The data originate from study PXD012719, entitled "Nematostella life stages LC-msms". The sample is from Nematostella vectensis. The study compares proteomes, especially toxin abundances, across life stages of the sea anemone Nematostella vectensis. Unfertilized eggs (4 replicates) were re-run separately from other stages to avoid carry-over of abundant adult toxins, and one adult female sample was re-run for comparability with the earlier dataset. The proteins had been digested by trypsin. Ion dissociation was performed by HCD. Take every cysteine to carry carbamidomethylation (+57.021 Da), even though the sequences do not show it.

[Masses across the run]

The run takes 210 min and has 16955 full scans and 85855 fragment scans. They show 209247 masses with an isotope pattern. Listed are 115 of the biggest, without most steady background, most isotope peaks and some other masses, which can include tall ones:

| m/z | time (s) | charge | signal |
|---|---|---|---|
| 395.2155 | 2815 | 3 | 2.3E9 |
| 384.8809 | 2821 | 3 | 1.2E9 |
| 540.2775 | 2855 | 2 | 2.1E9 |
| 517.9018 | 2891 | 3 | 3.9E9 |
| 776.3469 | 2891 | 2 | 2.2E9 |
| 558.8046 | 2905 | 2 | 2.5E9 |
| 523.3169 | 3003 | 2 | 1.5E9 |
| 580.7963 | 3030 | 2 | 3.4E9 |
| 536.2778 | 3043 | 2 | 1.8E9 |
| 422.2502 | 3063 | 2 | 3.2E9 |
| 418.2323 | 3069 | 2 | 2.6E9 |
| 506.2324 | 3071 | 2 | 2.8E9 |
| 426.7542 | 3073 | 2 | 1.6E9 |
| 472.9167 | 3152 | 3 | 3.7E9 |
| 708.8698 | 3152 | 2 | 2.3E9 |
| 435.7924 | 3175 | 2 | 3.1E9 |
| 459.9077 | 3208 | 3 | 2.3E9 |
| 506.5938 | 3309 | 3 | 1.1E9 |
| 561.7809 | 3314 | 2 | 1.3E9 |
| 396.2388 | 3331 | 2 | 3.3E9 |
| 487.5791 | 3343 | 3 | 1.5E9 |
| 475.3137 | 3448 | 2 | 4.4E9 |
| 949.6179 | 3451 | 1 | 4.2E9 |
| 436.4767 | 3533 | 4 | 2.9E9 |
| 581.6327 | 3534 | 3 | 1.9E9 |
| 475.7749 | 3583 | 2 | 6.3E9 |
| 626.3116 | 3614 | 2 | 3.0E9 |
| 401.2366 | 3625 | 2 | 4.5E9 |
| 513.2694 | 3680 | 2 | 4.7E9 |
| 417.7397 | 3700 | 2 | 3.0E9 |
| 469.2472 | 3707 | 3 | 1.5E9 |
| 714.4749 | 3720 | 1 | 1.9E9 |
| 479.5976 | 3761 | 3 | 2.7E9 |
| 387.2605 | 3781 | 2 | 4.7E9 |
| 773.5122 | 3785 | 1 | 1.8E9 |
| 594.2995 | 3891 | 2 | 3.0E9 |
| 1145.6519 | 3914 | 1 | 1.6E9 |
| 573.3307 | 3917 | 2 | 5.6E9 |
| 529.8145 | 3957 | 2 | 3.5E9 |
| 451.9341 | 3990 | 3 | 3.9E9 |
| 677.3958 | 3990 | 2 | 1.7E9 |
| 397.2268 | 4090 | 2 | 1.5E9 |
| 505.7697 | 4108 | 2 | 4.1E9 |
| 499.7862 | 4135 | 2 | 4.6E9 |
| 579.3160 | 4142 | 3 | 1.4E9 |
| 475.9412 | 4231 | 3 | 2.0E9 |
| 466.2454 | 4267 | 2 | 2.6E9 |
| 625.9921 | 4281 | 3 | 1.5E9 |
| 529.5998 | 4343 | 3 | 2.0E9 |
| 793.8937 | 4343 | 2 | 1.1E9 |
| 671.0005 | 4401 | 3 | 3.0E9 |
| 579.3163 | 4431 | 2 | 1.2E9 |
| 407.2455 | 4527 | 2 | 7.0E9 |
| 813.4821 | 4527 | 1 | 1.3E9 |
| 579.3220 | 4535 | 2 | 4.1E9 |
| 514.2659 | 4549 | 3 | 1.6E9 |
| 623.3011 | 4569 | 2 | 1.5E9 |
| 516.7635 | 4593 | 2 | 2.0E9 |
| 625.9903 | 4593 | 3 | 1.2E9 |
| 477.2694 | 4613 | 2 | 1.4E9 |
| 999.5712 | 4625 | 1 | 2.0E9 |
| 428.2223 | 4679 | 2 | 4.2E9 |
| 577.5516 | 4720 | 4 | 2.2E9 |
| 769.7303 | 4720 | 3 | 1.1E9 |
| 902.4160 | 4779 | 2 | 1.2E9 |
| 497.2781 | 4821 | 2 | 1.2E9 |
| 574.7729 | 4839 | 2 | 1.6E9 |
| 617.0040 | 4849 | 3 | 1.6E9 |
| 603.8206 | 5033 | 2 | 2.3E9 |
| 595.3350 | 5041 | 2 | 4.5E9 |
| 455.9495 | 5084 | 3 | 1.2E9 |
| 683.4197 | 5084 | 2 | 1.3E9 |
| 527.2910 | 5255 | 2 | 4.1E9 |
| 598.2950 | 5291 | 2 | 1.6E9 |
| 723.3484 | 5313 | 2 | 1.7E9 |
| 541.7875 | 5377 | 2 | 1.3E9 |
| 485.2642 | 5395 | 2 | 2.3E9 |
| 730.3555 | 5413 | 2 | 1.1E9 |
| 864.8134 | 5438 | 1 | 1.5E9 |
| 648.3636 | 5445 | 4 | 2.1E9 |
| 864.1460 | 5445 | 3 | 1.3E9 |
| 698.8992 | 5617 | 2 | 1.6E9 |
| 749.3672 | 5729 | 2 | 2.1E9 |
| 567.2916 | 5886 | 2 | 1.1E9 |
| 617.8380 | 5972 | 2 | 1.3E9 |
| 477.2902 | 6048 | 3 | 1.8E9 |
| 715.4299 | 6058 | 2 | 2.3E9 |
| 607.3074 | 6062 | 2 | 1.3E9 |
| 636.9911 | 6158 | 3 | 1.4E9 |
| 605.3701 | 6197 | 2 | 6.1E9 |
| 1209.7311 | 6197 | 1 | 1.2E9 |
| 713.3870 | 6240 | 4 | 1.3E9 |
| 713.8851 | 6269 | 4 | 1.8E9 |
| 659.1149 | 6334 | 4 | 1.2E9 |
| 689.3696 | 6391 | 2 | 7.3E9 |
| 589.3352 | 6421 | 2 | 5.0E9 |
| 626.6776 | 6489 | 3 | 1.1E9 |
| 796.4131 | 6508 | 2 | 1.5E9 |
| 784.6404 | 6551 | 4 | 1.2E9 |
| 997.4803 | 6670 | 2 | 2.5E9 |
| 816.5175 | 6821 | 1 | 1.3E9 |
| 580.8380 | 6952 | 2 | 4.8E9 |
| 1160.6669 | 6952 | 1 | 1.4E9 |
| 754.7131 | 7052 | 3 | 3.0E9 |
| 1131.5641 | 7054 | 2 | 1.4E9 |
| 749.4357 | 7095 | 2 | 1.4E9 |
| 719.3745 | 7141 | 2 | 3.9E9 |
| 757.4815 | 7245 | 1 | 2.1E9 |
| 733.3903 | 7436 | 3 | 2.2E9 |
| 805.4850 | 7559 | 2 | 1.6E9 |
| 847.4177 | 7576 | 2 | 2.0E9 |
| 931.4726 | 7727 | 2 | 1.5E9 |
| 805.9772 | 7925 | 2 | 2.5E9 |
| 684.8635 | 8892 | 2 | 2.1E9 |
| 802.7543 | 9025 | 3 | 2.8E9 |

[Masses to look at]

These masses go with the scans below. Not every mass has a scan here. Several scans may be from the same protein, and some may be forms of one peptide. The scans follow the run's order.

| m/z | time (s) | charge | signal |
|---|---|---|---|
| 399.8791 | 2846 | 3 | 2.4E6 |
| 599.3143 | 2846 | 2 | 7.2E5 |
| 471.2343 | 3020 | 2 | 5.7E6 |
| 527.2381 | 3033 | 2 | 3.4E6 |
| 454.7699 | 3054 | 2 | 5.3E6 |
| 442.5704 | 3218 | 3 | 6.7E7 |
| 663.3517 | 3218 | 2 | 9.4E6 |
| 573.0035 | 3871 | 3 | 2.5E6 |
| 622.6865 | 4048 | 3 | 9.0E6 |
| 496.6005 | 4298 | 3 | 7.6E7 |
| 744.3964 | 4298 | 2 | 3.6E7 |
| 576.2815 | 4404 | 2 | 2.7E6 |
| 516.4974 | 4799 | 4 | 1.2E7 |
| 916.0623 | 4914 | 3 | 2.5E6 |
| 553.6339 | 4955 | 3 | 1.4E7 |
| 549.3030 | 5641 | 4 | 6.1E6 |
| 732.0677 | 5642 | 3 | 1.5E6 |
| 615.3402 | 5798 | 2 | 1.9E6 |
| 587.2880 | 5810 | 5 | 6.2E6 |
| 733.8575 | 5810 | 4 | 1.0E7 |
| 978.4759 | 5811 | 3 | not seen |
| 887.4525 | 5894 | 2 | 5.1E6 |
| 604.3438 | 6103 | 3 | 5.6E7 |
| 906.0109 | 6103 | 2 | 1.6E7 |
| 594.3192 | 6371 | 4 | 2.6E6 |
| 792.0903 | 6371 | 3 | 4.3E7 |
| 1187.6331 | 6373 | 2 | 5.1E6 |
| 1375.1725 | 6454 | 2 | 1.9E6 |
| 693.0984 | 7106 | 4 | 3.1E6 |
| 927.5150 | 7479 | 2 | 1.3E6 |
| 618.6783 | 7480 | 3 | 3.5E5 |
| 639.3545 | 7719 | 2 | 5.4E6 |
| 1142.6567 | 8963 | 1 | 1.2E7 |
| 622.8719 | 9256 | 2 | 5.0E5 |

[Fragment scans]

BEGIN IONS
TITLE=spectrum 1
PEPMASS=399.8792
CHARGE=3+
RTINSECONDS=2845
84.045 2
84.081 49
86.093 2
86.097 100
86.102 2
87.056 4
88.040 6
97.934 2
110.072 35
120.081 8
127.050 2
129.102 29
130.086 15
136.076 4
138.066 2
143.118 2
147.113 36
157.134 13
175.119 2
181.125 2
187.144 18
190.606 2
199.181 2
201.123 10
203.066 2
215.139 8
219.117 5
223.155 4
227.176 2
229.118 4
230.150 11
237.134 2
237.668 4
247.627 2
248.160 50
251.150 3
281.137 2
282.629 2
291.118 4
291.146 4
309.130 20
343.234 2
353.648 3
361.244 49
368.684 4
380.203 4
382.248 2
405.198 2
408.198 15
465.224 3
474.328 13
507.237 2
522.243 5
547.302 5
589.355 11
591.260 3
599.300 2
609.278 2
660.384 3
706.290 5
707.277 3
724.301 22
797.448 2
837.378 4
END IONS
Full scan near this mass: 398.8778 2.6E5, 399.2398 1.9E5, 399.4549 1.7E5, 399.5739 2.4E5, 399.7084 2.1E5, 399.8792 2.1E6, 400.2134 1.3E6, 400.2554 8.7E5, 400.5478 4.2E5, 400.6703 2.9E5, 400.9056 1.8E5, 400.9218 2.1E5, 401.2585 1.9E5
Shortlist:
1) GNHVGGSDIITK: firm
Source protein: thioredoxin-disulfide reductase (NADPH) (NEMVEDRAFT_v1g188544, A7SDH7)
Fragment matches:
y1: 147.11
y2: 248.16
y3: 361.24
y3²⁺: 181.13
y4: 474.33
y4²⁺: 237.67
y5: 589.36
b3: 309.13
b4: 408.20
b5: 465.22
b6: 522.24
b7: 609.28
b8: 724.30
b9: 837.38
y1-H2O: 129.10
y1-NH3: 130.09
y2-H2O: 230.15
y3-H2O: 343.23
b3-H2O: 291.12
b7-H2O: 591.26
b8-H2O: 706.29
b8-NH3: 707.28
b8-H2O²⁺: 353.65
a3: 281.14
a4: 380.20
internal IT-CO: 187.14
internal II-CO: 199.18
internal DI-CO: 201.12
internal SD: 203.07
internal IT: 215.14
internal II: 227.18
internal DI: 229.12
internal HV: 237.13
imm K-NH3: 84.08
imm L/I: 86.10
imm N: 87.06
imm D: 88.04
imm H: 110.07

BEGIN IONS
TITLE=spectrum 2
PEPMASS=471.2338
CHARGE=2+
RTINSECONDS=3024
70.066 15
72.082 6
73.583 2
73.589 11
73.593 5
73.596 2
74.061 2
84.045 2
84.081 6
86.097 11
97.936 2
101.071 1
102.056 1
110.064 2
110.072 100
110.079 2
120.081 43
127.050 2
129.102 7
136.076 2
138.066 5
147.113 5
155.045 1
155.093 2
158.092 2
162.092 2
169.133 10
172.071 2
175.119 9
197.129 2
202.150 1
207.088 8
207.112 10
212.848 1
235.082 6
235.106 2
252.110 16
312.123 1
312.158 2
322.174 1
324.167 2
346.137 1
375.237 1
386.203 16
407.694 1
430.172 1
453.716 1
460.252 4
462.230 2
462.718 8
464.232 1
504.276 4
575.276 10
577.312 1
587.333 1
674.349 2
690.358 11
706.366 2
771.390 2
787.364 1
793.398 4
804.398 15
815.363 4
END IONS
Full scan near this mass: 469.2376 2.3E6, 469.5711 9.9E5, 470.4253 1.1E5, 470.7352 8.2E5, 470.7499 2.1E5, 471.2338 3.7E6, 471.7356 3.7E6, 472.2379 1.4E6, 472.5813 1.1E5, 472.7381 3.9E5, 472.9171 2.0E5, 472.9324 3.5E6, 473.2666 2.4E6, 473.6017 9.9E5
Shortlist:
1) HNWESLR: firm
Source protein: thioredoxin-disulfide reductase (NADPH) (NEMVEDRAFT_v1g188544, A7SDH7)
Fragment matches:
y1: 175.12
y3: 375.24
y4: 504.28
y5: 690.36
y6: 804.40
b2: 252.11
y1-NH3: 158.09
y6-NH3: 787.36
b2-NH3: 235.08
precursor-H2O²⁺: 462.23
precursor-NH3²⁺: 462.72
internal NWE: 430.17
imm E-H2O: 84.05
imm L/I: 86.10
imm E: 102.06
imm H: 110.07

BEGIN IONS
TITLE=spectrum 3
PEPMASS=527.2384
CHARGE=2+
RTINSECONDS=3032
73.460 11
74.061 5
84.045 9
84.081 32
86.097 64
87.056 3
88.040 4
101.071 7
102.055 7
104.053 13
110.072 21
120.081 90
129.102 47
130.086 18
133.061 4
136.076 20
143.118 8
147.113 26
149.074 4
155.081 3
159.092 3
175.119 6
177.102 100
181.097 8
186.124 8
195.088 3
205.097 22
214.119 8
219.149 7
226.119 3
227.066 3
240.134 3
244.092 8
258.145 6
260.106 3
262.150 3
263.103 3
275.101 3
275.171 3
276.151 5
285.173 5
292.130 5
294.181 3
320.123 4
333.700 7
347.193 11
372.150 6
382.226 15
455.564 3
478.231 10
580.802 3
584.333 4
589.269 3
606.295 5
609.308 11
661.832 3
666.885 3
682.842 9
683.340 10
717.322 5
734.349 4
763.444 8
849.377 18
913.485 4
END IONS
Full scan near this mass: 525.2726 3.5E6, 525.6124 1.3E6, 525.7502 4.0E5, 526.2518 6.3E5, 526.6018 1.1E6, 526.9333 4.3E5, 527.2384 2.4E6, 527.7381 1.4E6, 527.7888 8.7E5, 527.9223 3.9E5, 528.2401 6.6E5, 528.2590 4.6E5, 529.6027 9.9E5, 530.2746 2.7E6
Shortlist:
1) GFDQQMAEK: firm
Source protein: thioredoxin-disulfide reductase (NADPH) (NEMVEDRAFT_v1g188544, A7SDH7)
Fragment matches:
y1: 147.11
y2: 276.15
y3: 347.19
y4: 478.23
y5: 606.30
y6: 734.35
y7: 849.38
b2: 205.10
b3: 320.12
y1-H2O: 129.10
y1-NH3: 130.09
y2-H2O: 258.15
y5-NH3: 589.27
y6-NH3: 717.32
a2: 177.10
a3: 292.13
internal DQ: 244.09
internal QM: 260.11
internal FD: 263.10
internal DQQ: 372.15
imm E-H2O: 84.05
imm K-NH3: 84.08
imm D: 88.04
imm Q: 101.07
imm E: 102.06
imm M: 104.05
imm F: 120.08

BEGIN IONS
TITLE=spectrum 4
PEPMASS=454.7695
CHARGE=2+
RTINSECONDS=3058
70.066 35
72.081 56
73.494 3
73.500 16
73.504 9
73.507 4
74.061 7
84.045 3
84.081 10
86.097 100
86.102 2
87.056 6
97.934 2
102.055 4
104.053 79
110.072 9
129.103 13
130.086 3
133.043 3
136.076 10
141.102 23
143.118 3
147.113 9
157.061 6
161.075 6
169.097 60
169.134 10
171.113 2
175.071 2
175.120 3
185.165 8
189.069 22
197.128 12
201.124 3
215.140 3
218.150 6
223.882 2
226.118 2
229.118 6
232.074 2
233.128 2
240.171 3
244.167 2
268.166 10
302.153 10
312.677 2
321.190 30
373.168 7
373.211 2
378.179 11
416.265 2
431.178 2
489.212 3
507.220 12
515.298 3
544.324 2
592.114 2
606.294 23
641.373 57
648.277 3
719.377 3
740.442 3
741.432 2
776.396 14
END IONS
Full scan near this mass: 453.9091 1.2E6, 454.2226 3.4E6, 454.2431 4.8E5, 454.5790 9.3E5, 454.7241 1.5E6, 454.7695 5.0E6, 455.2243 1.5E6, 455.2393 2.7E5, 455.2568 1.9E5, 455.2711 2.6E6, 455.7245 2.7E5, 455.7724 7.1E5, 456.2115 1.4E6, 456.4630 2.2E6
Shortlist:
1) APVPQIQR: good
Source protein: thioredoxin-disulfide reductase (NADPH) (NEMVEDRAFT_v1g188544, A7SDH7)
Fragment matches:
y1: 175.12
y3: 416.27
y4: 544.32
y5: 641.37
y5²⁺: 321.19
y6: 740.44
b2: 169.10
b3: 268.17
y5-NH3²⁺: 312.68
a2: 141.10
a3: 240.17
internal PV-CO: 169.13
internal PV: 197.13
internal PQ: 226.12
imm P: 70.07
imm V: 72.08
imm Q-NH3: 84.05
imm L/I: 86.10

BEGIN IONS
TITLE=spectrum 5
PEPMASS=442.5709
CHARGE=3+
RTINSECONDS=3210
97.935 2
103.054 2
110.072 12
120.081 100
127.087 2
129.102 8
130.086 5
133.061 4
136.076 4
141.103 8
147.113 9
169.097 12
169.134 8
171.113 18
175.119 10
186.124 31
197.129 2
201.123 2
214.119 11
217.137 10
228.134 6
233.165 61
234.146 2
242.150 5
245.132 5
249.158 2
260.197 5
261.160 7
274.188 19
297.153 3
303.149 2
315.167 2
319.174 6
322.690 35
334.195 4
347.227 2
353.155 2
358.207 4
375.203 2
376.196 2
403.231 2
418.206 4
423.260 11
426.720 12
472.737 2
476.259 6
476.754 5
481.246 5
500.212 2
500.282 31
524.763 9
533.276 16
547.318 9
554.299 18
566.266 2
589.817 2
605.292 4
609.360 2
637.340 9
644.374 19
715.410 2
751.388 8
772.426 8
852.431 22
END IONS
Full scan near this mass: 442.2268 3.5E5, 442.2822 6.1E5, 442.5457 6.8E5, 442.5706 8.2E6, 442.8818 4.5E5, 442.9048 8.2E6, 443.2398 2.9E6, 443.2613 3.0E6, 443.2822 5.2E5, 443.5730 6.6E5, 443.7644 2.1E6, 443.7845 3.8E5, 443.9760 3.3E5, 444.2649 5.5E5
Shortlist:
1) IFGSRYQVNNK: good
Source protein: Cytochrome P450 (NEMVEDRAFT_v1g209361, A7SAR4)
Fragment matches:
y1: 147.11
y3: 375.20
b2: 261.16
b7: 852.43
b7²⁺: 426.72
b8²⁺: 476.26
b9²⁺: 533.28
y1-H2O: 129.10
y1-NH3: 130.09
b7-NH3²⁺: 418.21
b9-NH3²⁺: 524.76
a2: 233.17
imm F: 120.08
imm Y: 136.08

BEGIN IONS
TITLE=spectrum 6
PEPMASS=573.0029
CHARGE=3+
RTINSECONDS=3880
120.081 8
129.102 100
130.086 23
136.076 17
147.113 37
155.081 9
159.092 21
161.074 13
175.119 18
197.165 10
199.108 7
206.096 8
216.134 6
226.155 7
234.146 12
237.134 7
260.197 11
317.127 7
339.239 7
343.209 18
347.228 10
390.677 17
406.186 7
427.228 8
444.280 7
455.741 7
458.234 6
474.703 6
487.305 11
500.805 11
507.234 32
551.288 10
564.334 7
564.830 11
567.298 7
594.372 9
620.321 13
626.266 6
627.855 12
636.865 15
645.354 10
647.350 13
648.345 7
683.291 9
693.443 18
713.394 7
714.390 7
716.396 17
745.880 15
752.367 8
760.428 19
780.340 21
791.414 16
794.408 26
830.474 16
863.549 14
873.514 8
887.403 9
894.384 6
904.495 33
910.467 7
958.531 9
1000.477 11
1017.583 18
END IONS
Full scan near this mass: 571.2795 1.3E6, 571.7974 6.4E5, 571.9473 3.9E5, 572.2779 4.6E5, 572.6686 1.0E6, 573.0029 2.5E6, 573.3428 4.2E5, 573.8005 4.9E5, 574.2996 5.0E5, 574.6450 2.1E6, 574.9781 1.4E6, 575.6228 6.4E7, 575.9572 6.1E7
Shortlist:
1) RPIGIGVLGHANSPLSK with an M+1 precursor: firm
Source protein: UPF0669 protein v1g209471 (v1g209471, A7SAZ1)
Fragment matches:
y1: 147.11
y2: 234.15
y3: 347.23
y4: 444.28
y6: 645.35
y7: 716.40
y8²⁺: 427.23
y9: 910.47
y9²⁺: 455.74
b6: 594.37
b7: 693.44
b9: 863.55
b10²⁺: 500.81
b13²⁺: 636.87
y1-H2O: 129.10
y1-NH3: 130.09
y2-H2O: 216.13
b2-NH3: 237.13
b3-H2O²⁺: 175.12
b13-H2O²⁺: 627.86

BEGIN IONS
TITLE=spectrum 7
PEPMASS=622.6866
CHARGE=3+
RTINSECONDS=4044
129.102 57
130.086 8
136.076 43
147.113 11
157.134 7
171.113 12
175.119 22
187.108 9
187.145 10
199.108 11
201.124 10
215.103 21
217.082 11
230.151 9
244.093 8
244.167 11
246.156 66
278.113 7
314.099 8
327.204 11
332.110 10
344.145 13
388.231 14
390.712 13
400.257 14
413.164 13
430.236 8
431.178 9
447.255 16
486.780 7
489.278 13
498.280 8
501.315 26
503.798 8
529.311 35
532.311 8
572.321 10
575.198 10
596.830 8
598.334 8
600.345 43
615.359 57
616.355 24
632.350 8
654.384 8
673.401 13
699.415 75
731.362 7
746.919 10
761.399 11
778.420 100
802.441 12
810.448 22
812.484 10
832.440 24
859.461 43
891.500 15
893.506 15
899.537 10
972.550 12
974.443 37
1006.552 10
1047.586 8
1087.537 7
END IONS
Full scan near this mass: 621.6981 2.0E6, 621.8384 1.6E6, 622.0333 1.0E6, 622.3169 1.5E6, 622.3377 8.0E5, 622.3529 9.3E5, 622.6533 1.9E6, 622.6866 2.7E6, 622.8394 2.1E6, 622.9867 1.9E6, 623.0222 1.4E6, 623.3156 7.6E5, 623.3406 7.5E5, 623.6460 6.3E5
Shortlist:
1) KLMHQAALLGEALKDAR with an M+1 precursor: firm
Source protein: thioredoxin-disulfide reductase (NADPH) (NEMVEDRAFT_v1g188544, A7SDH7)
Fragment matches:
y1: 175.12
y2: 246.16
y4: 489.28
y6: 673.40
y7: 802.44
y8: 859.46
y8²⁺: 430.24
y9: 972.55
y9²⁺: 486.78
y14²⁺: 746.92
y14³⁺: 498.28
b7²⁺: 390.71
b8: 893.51
b8²⁺: 447.26
b9²⁺: 503.80
b10²⁺: 532.31
b11²⁺: 596.83
b12²⁺: 632.35
b15²⁺: 810.45
precursor-H2O³⁺: 616.36

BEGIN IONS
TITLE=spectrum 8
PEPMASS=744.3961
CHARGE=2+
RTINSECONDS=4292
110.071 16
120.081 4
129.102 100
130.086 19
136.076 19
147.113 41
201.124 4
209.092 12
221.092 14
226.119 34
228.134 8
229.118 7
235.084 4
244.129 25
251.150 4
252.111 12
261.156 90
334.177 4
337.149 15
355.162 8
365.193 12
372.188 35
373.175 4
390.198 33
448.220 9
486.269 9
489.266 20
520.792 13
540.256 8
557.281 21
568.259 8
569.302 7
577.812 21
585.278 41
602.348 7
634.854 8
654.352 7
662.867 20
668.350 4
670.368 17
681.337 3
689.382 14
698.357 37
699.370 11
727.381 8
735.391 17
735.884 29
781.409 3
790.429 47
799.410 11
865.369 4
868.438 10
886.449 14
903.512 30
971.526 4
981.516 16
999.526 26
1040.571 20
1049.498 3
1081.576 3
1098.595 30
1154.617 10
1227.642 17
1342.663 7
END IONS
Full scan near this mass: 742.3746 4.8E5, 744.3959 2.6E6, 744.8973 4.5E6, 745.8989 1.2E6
Shortlist:
1) YGINHITSLVENK: firm
Source protein: 60S ribosomal protein L7a (NEMVEDRAFT_v1g236492, A7RN14)
Fragment matches:
y1: 147.11
y2: 261.16
y3: 390.20
y4: 489.27
y5: 602.35
y6: 689.38
y7: 790.43
y8: 903.51
y9: 1040.57
y9²⁺: 520.79
y10: 1154.62
y10²⁺: 577.81
y12²⁺: 662.87
b2: 221.09
b3: 334.18
b4: 448.22
b5: 585.28
b6: 698.36
b7: 799.41
b8: 886.45
b9: 999.53
b10: 1098.60
b11: 1227.64
y1-H2O: 129.10
y1-NH3: 130.09
y2-NH3: 244.13
y3-H2O: 372.19
y3-NH3: 373.18
y10-NH3²⁺: 569.30
y12-NH3²⁺: 654.35
b6-NH3: 681.34
b8-H2O: 868.44
b9-H2O: 981.52
b10-NH3: 1081.58
a5: 557.28
a6: 670.37
a9: 971.53
precursor-H2O²⁺: 735.39
precursor-NH3²⁺: 735.88
internal SL: 201.12
internal IN: 228.13
internal VE: 229.12
internal HI: 251.15
internal NH: 252.11
internal INH: 365.19
imm H: 110.07
imm Y: 136.08

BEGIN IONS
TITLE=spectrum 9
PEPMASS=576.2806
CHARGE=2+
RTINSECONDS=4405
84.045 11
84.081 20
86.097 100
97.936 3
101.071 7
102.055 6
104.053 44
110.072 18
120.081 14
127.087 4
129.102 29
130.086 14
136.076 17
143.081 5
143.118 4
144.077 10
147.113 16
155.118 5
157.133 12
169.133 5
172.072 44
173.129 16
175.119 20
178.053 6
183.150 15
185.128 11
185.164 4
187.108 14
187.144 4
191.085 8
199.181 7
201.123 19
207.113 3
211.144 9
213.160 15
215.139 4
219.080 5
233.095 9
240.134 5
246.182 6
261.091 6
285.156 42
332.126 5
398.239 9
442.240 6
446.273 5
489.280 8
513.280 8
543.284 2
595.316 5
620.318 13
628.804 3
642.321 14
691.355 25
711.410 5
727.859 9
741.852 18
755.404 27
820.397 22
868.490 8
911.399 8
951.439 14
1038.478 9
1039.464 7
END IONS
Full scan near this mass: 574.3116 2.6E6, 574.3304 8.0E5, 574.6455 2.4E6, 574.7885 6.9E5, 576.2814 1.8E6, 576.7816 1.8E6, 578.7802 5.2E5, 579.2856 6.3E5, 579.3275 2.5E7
Shortlist:
1) LSMEAMNSIR: firm
Source protein: Aldehyde dehydrogenase domain-containing protein (NEMVEDRAFT_v1g170078, A7SFM8)
Fragment matches:
y1: 175.12
y4: 489.28
y5: 620.32
y6: 691.36
y7: 820.40
y8: 951.44
y9: 1038.48
b2: 201.12
a2: 173.13
internal MEA: 332.13
imm E-H2O: 84.05
imm L/I: 86.10
imm E: 102.06
imm M: 104.05

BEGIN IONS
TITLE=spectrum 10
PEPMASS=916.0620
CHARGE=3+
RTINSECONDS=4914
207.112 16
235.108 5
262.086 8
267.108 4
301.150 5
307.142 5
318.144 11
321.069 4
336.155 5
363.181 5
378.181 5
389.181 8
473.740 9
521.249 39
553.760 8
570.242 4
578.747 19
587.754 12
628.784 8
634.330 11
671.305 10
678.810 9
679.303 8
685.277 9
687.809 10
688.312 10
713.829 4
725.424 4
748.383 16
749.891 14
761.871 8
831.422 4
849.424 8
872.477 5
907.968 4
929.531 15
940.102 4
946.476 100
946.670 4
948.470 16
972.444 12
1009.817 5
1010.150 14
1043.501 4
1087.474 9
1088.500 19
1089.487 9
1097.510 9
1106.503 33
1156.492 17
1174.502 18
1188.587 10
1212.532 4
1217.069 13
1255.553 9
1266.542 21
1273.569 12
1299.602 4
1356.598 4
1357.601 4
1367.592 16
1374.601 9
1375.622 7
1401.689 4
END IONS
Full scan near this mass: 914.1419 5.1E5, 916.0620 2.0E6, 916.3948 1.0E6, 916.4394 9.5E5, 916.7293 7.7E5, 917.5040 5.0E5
Shortlist: unidentified

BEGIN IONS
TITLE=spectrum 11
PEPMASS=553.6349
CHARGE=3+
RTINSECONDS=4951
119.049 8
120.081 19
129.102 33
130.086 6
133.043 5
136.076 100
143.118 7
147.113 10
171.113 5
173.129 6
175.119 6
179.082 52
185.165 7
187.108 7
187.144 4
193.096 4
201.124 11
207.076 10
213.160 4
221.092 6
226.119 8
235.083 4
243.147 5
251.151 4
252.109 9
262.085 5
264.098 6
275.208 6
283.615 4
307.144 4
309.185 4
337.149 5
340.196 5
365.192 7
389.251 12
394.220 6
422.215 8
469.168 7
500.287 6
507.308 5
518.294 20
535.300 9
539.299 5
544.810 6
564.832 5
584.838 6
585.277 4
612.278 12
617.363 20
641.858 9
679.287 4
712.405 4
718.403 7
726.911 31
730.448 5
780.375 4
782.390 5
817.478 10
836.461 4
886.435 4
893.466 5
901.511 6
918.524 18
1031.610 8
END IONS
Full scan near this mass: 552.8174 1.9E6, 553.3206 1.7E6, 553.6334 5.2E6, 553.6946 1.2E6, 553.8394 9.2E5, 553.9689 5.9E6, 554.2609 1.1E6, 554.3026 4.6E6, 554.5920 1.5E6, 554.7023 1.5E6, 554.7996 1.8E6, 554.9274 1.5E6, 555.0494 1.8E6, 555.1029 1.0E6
Shortlist:
1) (+43.01)-YGINHITSLVENKK: good
Source protein: 60S ribosomal protein L7a (NEMVEDRAFT_v1g236492, A7RN14)
Fragment matches:
y1: 147.11
y2: 275.21
y3: 389.25
y4: 518.29
y5: 617.36
y5²⁺: 309.19
y6: 730.45
y7: 817.48
y8: 918.52
y9: 1031.61
y10²⁺: 584.84
y11²⁺: 641.86
y13²⁺: 726.91
b1: 207.08
b2: 264.10
y1-H2O: 129.10
y1-NH3: 130.09
y4-H2O: 500.29
y9-H2O²⁺: 507.31
y13-NH3²⁺: 718.40
a1: 179.08
internal GI-CO: 143.12
internal GI: 171.11
internal SL-CO: 173.13
internal LV-CO: 185.17
internal SL: 201.12
internal LV: 213.16
internal NK: 243.15
internal HI: 251.15
internal NH: 252.11
internal INH: 365.19
internal GINH: 422.22
imm Y: 136.08

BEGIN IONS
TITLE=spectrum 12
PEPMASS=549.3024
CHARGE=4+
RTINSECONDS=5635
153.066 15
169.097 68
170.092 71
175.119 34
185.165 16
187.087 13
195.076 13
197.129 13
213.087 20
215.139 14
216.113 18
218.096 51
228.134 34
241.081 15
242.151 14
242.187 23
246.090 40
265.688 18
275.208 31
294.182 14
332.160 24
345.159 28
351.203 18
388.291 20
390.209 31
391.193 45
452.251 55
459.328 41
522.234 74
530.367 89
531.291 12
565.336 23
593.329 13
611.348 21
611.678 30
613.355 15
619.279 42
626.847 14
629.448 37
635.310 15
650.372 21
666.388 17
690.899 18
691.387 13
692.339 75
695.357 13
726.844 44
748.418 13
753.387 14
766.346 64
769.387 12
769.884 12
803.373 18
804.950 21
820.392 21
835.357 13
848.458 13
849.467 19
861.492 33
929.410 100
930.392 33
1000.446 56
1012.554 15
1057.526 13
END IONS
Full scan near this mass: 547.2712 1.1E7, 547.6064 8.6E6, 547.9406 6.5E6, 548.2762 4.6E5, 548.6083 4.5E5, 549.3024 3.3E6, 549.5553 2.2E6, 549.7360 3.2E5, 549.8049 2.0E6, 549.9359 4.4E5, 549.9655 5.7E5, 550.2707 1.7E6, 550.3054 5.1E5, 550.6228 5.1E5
Shortlist:
1) NMVQLLDKHEDEIVAALKK: firm
Source protein: Aldehyde dehydrogenase domain-containing protein (NEMVEDRAFT_v1g170078, A7SFM8)
Fragment matches:
y2: 275.21
y3: 388.29
y4: 459.33
y5: 530.37
y5²⁺: 265.69
y11²⁺: 626.85
y12²⁺: 690.90
y14²⁺: 804.95
y15²⁺: 861.49
y17³⁺: 650.37
b2: 246.09
b3: 345.16
b12²⁺: 726.84
a2: 218.10
internal VAA: 242.15
Another precursor seems to contribute: EEGFKFDETLTGFK, charge 3, m/z 549.94; its peaks: y2 294.18, y3 351.20, y4 452.25, y5 565.34, y9 1057.53

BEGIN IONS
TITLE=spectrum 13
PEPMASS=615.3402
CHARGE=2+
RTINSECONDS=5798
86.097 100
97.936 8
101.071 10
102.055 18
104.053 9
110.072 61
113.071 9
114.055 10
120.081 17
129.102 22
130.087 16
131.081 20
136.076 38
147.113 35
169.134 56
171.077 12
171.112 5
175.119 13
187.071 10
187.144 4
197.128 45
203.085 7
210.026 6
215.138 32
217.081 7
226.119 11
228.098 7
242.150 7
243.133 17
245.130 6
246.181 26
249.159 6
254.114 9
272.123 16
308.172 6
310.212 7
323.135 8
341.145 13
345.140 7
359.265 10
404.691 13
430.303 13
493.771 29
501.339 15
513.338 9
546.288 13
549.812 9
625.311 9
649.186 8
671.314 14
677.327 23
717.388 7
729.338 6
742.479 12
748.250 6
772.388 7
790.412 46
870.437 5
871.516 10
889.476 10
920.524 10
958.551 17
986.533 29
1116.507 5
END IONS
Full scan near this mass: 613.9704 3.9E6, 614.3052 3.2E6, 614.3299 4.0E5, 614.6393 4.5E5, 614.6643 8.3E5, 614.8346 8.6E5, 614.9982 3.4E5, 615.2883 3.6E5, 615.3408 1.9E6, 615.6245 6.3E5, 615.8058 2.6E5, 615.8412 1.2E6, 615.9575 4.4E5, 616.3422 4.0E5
Shortlist:
1) (+42.01)-AGTSEQIAAIVK: firm
Source protein: Aldehyde dehydrogenase domain-containing protein (NEMVEDRAFT_v1g170078, A7SFM8)
Fragment matches:
y1: 147.11
y2: 246.18
y3: 359.27
y4: 430.30
y5: 501.34
y7: 742.48
y8: 871.52
y9: 958.55
b1: 114.06
b2: 171.08
b3: 272.12
b7: 729.34
y1-H2O: 129.10
y1-NH3: 130.09
y11-H2O²⁺: 549.81
b3-H2O: 254.11
b4-H2O: 341.15
internal SEQ: 345.14
imm L/I: 86.10
imm Q: 101.07
imm E: 102.06

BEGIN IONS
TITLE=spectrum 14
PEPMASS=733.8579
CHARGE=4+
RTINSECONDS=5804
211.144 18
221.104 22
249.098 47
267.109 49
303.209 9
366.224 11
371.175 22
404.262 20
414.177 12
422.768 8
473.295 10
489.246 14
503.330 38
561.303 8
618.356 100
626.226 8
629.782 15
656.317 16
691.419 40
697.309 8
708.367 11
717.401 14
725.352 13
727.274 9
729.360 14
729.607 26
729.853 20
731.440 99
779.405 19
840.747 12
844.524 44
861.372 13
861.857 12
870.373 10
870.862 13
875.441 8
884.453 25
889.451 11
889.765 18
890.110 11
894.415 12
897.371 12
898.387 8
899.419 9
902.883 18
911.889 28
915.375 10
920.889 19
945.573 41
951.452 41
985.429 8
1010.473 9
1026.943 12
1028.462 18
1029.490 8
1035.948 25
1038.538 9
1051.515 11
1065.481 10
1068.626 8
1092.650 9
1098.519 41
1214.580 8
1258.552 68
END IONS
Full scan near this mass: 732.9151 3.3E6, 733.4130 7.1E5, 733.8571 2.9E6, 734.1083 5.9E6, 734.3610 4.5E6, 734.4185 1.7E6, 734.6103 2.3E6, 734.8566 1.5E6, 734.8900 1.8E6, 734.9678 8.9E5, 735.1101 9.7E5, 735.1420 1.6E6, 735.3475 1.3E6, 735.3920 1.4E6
Shortlist:
1) EHFDDTIGIHPTCSETFTLLDVTKR: firm
Source protein: thioredoxin-disulfide reductase (NADPH) (NEMVEDRAFT_v1g188544, A7SDH7)
Fragment matches:
y2: 303.21
y3: 404.26
y4: 503.33
y5: 618.36
y6: 731.44
y6²⁺: 366.22
y7: 844.52
y7²⁺: 422.77
y8: 945.57
y8²⁺: 473.30
y9: 1092.65
y15²⁺: 884.45
y23³⁺: 889.45
b2: 267.11
b3: 414.18
b8: 915.38
b9: 1028.46
b15²⁺: 870.37
b16²⁺: 920.89
y15-H2O²⁺: 875.44
b2-H2O: 249.10
b5-H2O: 626.23
b6-H2O: 727.27
b8-H2O: 897.37
b15-H2O²⁺: 861.37
b16-H2O²⁺: 911.89
b17-H2O²⁺: 985.43
b18-H2O²⁺: 1035.95
precursor-H2O⁴⁺: 729.36
precursor-NH3⁴⁺: 729.61
precursor-NH3⁴⁺ isotope: 729.85

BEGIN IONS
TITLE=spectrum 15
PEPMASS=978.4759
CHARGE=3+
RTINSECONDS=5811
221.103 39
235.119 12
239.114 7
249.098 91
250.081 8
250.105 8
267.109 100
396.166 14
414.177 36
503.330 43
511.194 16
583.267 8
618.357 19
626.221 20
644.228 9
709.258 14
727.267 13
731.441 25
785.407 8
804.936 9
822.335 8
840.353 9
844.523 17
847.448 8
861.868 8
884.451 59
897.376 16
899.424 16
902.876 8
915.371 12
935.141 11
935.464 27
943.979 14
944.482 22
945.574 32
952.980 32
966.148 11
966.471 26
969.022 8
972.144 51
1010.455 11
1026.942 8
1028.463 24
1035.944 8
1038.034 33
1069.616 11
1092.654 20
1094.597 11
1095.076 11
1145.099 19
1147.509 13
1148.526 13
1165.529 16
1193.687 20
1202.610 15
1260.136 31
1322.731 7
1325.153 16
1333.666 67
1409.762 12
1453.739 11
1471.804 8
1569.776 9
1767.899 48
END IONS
Shortlist:
1) EHFDDTIGIHPTCSETFTLLDVTKR with an M+1 precursor: firm
Source protein: thioredoxin-disulfide reductase (NADPH) (NEMVEDRAFT_v1g188544, A7SDH7)
Fragment matches:
y4: 503.33
y5: 618.36
y6: 731.44
y7: 844.52
y8: 945.57
y10: 1193.69
y11: 1322.73
y12: 1409.76
y13: 1569.78
y13²⁺: 785.41
y15: 1767.90
y15²⁺: 884.45
y16²⁺: 952.98
y18²⁺: 1038.03
y20²⁺: 1145.10
y21²⁺: 1202.61
y22²⁺: 1260.14
y23²⁺: 1333.67
b2: 267.11
b3: 414.18
b5: 644.23
b9: 1028.46
b10: 1165.53
b10²⁺: 583.27
y16-H2O²⁺: 943.98
y23-NH3²⁺: 1325.15
b2-H2O: 249.10
b3-H2O: 396.17
b4-H2O: 511.19
b5-H2O: 626.22
b6-H2O: 727.27
b7-H2O: 840.35
b8-H2O: 897.38
b9-H2O: 1010.46
b10-H2O: 1147.51
b18-H2O²⁺: 1035.94
a2: 239.11
precursor-H2O³⁺: 972.14
internal HP: 235.12
y16-H2O²⁺ isotope: 944.48

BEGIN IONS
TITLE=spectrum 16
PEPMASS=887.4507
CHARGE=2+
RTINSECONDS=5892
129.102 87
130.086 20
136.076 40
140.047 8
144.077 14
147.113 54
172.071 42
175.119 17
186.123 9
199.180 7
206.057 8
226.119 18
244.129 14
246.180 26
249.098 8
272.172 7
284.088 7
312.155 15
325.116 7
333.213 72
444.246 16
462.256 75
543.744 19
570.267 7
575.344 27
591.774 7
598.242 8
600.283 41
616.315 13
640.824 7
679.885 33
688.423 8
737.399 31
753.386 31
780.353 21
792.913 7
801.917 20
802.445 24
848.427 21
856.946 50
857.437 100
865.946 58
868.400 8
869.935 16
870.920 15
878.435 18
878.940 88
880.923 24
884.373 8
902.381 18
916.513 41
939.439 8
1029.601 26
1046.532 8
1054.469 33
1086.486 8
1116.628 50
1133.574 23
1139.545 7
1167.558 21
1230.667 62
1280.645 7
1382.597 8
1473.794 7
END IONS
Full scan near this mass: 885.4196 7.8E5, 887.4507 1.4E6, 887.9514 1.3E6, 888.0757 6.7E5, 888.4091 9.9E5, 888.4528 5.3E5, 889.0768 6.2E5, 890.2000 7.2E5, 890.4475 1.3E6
Shortlist:
1) (+43.01)-QEDKNSLNNLIESVK: tentative
Source protein: 60S ribosomal protein L7a (NEMVEDRAFT_v1g236492, A7RN14), if the peptide is right
Fragment matches:
y1: 147.11
y2: 246.18
y3: 333.21
y4: 462.26
y5: 575.34
y6: 688.42
y8: 916.51
y9: 1029.60
y10: 1116.63
y11: 1230.67
y12²⁺: 679.89
y13: 1473.79
y13²⁺: 737.40
y14²⁺: 801.92
b1: 172.07
b9: 1086.49
b9²⁺: 543.74
b10²⁺: 600.28
y1-H2O: 129.10
y1-NH3: 130.09
y4-H2O: 444.25
y14-H2O²⁺: 792.91
b2-NH3: 284.09
b10-NH3²⁺: 591.77
a1: 144.08
precursor-NH3²⁺: 878.94
internal DK: 244.13

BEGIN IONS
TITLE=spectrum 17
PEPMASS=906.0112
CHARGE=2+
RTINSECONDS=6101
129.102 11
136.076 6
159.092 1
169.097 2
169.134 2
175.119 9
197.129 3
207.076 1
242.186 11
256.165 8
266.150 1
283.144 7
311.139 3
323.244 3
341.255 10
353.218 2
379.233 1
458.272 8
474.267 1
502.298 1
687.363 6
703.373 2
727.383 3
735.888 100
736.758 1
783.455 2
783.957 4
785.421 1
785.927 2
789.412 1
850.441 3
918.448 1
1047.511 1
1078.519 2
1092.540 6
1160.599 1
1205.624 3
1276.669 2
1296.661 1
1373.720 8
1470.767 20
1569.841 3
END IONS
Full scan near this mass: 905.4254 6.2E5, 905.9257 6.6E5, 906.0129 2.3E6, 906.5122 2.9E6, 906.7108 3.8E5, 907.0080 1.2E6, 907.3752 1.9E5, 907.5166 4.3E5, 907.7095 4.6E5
Shortlist:
1) LKVPPAINQFTQALDR: firm
Source protein: 60S ribosomal protein L7a (NEMVEDRAFT_v1g236492, A7RN14)
Fragment matches:
y1: 175.12
y4: 474.27
y6: 703.37
y7: 850.44
y9: 1092.54
y10: 1205.62
y11: 1276.67
y12: 1373.72
y12²⁺: 687.36
y13: 1470.77
y13²⁺: 735.89
y14: 1569.84
y14²⁺: 785.42
b2: 242.19
b3: 341.26
y13-NH3²⁺: 727.38
b3-H2O: 323.24
internal PA: 169.10
internal VP-CO: 169.13
internal VP: 197.13
internal PPA: 266.15
internal PPAI: 379.23
y14²⁺ isotope: 785.93

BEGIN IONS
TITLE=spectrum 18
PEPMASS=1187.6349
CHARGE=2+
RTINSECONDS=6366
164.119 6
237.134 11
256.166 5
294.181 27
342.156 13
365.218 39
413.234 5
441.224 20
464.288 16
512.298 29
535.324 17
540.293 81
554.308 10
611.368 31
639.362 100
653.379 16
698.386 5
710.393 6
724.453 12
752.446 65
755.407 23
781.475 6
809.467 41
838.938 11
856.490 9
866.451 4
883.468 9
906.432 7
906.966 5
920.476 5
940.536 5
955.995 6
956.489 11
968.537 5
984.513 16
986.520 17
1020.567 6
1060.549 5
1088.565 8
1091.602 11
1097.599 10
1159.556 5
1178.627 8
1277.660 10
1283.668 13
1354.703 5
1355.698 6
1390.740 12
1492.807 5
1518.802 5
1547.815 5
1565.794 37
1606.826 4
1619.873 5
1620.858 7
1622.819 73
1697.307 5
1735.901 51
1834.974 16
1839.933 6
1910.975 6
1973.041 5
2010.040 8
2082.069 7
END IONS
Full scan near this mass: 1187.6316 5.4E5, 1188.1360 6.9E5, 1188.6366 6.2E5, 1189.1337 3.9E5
Shortlist:
1) VVGFHVLGPNAGEITQGYAVAFK: firm
Source protein: thioredoxin-disulfide reductase (NADPH) (NEMVEDRAFT_v1g188544, A7SDH7)
Fragment matches:
y2: 294.18
y3: 365.22
y4: 464.29
y5: 535.32
y6: 698.39
y7: 755.41
y8: 883.47
y9: 984.51
y10: 1097.60
y12: 1283.67
y13: 1354.70
y15: 1565.79
y16: 1622.82
y17: 1735.90
y18: 1834.97
y19²⁺: 986.52
y21²⁺: 1088.57
b3: 256.17
b5: 540.29
b6: 639.36
b7: 752.45
b8: 809.47
b10: 1020.57
b11: 1091.60
b13: 1277.66
b14: 1390.74
b16: 1619.87
b17²⁺: 838.94
b18: 1839.93
b18²⁺: 920.48
b19: 1910.98
b19²⁺: 956.00
b20: 2010.04
y8-NH3: 866.45
a5: 512.30
a6: 611.37
a7: 724.45
a8: 781.48
precursor-H2O²⁺: 1178.63
internal HV: 237.13
internal GFH: 342.16
internal VGFH: 441.22
b19²⁺ isotope: 956.49
y13 isotope: 1355.70

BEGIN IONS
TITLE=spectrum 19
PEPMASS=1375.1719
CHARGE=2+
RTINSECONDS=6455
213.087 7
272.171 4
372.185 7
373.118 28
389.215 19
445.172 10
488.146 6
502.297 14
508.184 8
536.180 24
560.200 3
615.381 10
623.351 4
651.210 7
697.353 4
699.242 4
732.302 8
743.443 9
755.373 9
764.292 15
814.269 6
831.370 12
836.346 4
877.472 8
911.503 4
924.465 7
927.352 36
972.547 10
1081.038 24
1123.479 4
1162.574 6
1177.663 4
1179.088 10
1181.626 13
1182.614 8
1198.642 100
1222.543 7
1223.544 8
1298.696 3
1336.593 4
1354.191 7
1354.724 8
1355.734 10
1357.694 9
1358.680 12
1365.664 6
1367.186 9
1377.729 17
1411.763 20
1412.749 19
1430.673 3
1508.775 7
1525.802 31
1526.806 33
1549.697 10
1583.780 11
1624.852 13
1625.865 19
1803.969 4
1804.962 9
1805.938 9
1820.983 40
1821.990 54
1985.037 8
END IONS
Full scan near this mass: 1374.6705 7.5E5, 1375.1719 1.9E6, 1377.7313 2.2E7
Shortlist:
1) YLDPDCYPVVNGGVPETQQLLNQK with an M+2 precursor: firm
Source protein: Aldehyde dehydrogenase domain-containing protein (NEMVEDRAFT_v1g170078, A7SFM8)
Fragment matches:
y3: 389.22
y4: 502.30
y5: 615.38
y6: 743.44
y8: 972.55
y10: 1198.64
y12: 1354.72
y13: 1411.76
y14: 1525.80
y15: 1624.85
y17: 1820.98
b6: 764.29
b7: 927.35
b9: 1123.48
b10: 1222.54
b11: 1336.59
b14: 1549.70
y3-NH3: 372.19
y10-NH3: 1181.63
y14-NH3: 1508.78
y17-NH3: 1803.97
precursor-NH3²⁺: 1365.66
internal DP: 213.09
internal PDC: 373.12
internal DPDC: 488.15
internal PDCY: 536.18
internal PETQQL: 697.35
internal PDCYPV: 732.30
b10 isotope: 1223.54
y12 isotope: 1355.73
y14 isotope: 1526.81
y15 isotope: 1625.87
y17-NH3 isotope: 1804.96
y17 isotope: 1821.99

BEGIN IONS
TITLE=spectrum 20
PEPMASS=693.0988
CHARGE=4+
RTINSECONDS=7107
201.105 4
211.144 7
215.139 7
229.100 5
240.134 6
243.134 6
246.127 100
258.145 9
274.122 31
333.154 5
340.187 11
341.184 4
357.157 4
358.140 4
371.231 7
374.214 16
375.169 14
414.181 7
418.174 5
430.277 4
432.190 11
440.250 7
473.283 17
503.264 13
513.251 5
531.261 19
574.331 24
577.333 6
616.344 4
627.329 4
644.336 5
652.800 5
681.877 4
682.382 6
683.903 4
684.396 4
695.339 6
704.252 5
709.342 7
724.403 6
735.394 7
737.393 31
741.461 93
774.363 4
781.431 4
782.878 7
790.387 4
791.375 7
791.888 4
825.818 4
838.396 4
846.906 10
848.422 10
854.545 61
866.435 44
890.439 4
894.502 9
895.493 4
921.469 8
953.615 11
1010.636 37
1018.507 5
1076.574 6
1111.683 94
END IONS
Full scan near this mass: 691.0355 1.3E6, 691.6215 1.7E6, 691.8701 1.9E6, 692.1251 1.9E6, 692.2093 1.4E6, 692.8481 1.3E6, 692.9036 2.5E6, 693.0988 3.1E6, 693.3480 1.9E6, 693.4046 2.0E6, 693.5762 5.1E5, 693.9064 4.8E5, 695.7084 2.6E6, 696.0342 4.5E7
Shortlist:
1) FGQENVEVYHTLFQPLEYTVAQR with an M+1 precursor: good
Source protein: thioredoxin-disulfide reductase (NADPH) (NEMVEDRAFT_v1g188544, A7SDH7)
Fragment matches:
y3: 374.21
y4: 473.28
y5: 574.33
y6: 737.39
y7: 866.44
y9: 1076.57
b3: 333.15
b11²⁺: 652.80
b12²⁺: 709.34
b13²⁺: 782.88
b14²⁺: 846.91
y7-H2O: 848.42
b13-NH3²⁺: 774.36
b14-NH3²⁺: 838.40
internal PLE: 340.19

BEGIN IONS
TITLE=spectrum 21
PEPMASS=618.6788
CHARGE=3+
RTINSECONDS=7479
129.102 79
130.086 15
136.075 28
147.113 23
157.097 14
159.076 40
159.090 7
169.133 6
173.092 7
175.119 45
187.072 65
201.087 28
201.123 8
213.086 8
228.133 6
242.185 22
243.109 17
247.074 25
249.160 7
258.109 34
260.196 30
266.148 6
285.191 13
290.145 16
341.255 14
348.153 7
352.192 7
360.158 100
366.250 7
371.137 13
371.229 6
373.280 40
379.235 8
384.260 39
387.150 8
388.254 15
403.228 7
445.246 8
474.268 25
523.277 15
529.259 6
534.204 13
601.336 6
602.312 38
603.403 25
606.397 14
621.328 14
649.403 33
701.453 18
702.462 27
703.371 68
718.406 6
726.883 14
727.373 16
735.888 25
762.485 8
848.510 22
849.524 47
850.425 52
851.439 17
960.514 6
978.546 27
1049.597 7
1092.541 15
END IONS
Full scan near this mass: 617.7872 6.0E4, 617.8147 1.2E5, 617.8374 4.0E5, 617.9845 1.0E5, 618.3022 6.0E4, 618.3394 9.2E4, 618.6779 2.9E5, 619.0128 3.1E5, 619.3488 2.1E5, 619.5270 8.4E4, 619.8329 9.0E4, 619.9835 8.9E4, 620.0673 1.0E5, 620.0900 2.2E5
Relative to scan 17, the neutral mass is about 43.01 Da heavier. Recurring here: that scan's y1, y4, y6, y9 and y13²⁺. Shifted by that mass: that scan's b2 to 285.19, b3 to 384.26.
Shortlist:
1) (+43.01)-LKVPPAINQFTQALDR: good
Source protein: 60S ribosomal protein L7a (NEMVEDRAFT_v1g236492, A7RN14)
Fragment matches:
y1: 175.12
y2: 290.15
y3: 403.23
y4: 474.27
y6: 703.37
y6²⁺: 352.19
y9: 1092.54
y13²⁺: 735.89
b1: 157.10
b2: 285.19
b3: 384.26
b6: 649.40
b7: 762.49
y13-H2O²⁺: 726.88
y13-NH3²⁺: 727.37
b3-H2O: 366.25
a1: 129.10
internal PPA: 266.15
internal PPAI: 379.24

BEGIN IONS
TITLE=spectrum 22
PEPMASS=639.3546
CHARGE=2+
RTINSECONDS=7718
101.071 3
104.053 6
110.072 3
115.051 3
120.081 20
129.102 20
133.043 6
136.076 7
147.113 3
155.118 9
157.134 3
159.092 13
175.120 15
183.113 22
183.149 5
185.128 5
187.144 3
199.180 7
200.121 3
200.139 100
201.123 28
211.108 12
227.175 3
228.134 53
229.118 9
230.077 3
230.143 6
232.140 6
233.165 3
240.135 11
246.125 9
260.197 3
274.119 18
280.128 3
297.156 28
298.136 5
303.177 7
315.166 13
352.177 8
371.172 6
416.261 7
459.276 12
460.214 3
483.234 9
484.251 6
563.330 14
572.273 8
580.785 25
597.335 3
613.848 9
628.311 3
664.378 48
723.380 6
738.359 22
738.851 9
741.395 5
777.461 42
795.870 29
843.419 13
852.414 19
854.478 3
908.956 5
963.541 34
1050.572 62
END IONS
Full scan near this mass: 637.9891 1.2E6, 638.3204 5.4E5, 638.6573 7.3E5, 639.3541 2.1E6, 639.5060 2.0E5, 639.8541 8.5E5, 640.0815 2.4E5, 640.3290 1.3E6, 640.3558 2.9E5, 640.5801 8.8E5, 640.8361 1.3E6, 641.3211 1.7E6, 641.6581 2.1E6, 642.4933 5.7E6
Shortlist:
1) NLSWITFLAGR: firm
Source protein: Aldehyde dehydrogenase domain-containing protein (NEMVEDRAFT_v1g170078, A7SFM8)
Fragment matches:
y1: 175.12
y2: 232.14
y3: 303.18
y4: 416.26
y5: 563.33
y6: 664.38
y7: 777.46
y8: 963.54
y9: 1050.57
b2: 228.13
b3: 315.17
b2-NH3: 211.11
b3-H2O: 297.16
b3-NH3: 298.14
b4-H2O: 483.23
a2: 200.14
internal LA-CO: 157.13
internal LS-H2O: 183.11
internal LA: 185.13
internal LS: 201.12
internal SW-CO: 246.13
internal SW: 274.12
imm F: 120.08
imm W: 159.09

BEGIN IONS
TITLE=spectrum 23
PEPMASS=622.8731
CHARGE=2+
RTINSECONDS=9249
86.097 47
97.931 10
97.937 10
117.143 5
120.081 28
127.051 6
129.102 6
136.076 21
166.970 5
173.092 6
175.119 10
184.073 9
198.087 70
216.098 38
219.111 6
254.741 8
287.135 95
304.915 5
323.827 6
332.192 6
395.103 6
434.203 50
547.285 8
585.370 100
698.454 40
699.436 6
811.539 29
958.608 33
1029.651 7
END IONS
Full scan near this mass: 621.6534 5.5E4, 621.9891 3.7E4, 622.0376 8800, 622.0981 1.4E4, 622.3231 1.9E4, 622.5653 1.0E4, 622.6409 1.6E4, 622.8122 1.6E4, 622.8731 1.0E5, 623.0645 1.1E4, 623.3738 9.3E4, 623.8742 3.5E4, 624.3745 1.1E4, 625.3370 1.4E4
Shortlist:
1) VYGNILVITPR: fair
Source protein: Uncharacterized protein (NEMVEDRAFT_v1g202086, A7RTW2), if the peptide is right
Fragment matches:
y1: 175.12
y5: 585.37
y6: 698.45
y7: 811.54
b4: 434.20
b5: 547.29
imm L/I: 86.10
imm Y: 136.08

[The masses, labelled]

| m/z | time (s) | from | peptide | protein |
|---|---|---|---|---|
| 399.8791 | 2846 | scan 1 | GNHVGGSDIITK | thioredoxin-disulfide reductase (NADPH) (A7SDH7) |
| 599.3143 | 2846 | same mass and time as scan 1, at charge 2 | GNHVGGSDIITK | thioredoxin-disulfide reductase (NADPH) (A7SDH7) |
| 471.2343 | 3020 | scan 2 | HNWESLR | thioredoxin-disulfide reductase (NADPH) (A7SDH7) |
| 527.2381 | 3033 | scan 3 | GFDQQMAEK | thioredoxin-disulfide reductase (NADPH) (A7SDH7) |
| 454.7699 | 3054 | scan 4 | APVPQIQR | thioredoxin-disulfide reductase (NADPH) (A7SDH7) |
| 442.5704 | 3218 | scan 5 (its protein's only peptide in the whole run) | IFGSRYQVNNK | Cytochrome P450 (A7SAR4) (rests on one peptide) |
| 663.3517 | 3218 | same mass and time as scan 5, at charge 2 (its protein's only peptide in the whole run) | IFGSRYQVNNK | Cytochrome P450 (A7SAR4) (rests on one peptide) |
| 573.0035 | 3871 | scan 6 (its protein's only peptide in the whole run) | RPIGIGVLGHANSPLSK with an M+1 precursor | v1g209471 (rests on one peptide) |
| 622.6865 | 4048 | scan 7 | KLMHQAALLGEALKDAR with an M+1 precursor | thioredoxin-disulfide reductase (NADPH) (A7SDH7) |
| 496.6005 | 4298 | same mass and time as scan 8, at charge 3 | YGINHITSLVENK | 60S ribosomal protein L7a (A7RN14) |
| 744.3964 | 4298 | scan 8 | YGINHITSLVENK | 60S ribosomal protein L7a (A7RN14) |
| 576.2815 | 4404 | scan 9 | LSMEAMNSIR | Aldehyde dehydrogenase domain-containing protein (A7SFM8) |
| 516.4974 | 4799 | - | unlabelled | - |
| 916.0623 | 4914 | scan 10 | unlabelled | - |
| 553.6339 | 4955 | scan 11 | (+43.01)-YGINHITSLVENKK | 60S ribosomal protein L7a (A7RN14) |
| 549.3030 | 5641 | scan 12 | NMVQLLDKHEDEIVAALKK | Aldehyde dehydrogenase domain-containing protein (A7SFM8) |
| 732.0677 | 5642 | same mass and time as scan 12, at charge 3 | NMVQLLDKHEDEIVAALKK | Aldehyde dehydrogenase domain-containing protein (A7SFM8) |
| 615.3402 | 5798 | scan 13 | (+42.01)-AGTSEQIAAIVK | Aldehyde dehydrogenase domain-containing protein (A7SFM8) |
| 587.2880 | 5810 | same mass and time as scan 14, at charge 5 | EHFDDTIGIHPTCSETFTLLDVTKR | thioredoxin-disulfide reductase (NADPH) (A7SDH7) |
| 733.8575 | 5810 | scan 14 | EHFDDTIGIHPTCSETFTLLDVTKR | thioredoxin-disulfide reductase (NADPH) (A7SDH7) |
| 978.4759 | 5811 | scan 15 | EHFDDTIGIHPTCSETFTLLDVTKR with an M+1 precursor | thioredoxin-disulfide reductase (NADPH) (A7SDH7) |
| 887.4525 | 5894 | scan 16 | (+43.01)-QEDKNSLNNLIESVK (uncertain) | 60S ribosomal protein L7a (A7RN14), if the peptide is right |
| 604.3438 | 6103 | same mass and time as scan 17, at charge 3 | LKVPPAINQFTQALDR | 60S ribosomal protein L7a (A7RN14) |
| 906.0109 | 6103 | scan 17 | LKVPPAINQFTQALDR | 60S ribosomal protein L7a (A7RN14) |
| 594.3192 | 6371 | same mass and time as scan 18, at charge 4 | VVGFHVLGPNAGEITQGYAVAFK | thioredoxin-disulfide reductase (NADPH) (A7SDH7) |
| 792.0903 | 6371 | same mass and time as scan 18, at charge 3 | VVGFHVLGPNAGEITQGYAVAFK | thioredoxin-disulfide reductase (NADPH) (A7SDH7) |
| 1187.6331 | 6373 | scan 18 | VVGFHVLGPNAGEITQGYAVAFK | thioredoxin-disulfide reductase (NADPH) (A7SDH7) |
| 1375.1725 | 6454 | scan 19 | YLDPDCYPVVNGGVPETQQLLNQK with an M+2 precursor | Aldehyde dehydrogenase domain-containing protein (A7SFM8) |
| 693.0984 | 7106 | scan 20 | FGQENVEVYHTLFQPLEYTVAQR with an M+1 precursor | thioredoxin-disulfide reductase (NADPH) (A7SDH7) |
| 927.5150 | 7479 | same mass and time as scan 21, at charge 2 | (+43.01)-LKVPPAINQFTQALDR | 60S ribosomal protein L7a (A7RN14) |
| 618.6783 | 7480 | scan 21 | (+43.01)-LKVPPAINQFTQALDR | 60S ribosomal protein L7a (A7RN14) |
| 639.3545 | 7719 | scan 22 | NLSWITFLAGR | Aldehyde dehydrogenase domain-containing protein (A7SFM8) |
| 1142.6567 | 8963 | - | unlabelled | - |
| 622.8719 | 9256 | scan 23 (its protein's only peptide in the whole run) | VYGNILVITPR (uncertain) | Uncharacterized protein (A7RTW2), if the peptide is right (rests on one peptide) |

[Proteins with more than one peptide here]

- Scans 1, 2, 3, 4, 7, 14, 15, 18 and 20: 8 peptides of thioredoxin-disulfide reductase (NADPH) (NEMVEDRAFT_v1g188544, A7SDH7). These scans cover residues 2-9, 79-90, 165-181, 193-199, 324-332, 490-512, 531-553 and 559-583 of its 593 residues.
- Scans 8, 11, 17 and 21: 3 peptides of 60S ribosomal protein L7a (NEMVEDRAFT_v1g236492, A7RN14). These scans cover residues 74-89 and 138-151 of its 263 residues. Scan 16 may belong here too.
- Scans 9, 12, 13, 19 and 22: 5 peptides of Aldehyde dehydrogenase domain-containing protein (NEMVEDRAFT_v1g170078, A7SFM8). These scans cover residues 2-13, 36-54, 161-184, 437-446 and 454-464 of its 490 residues.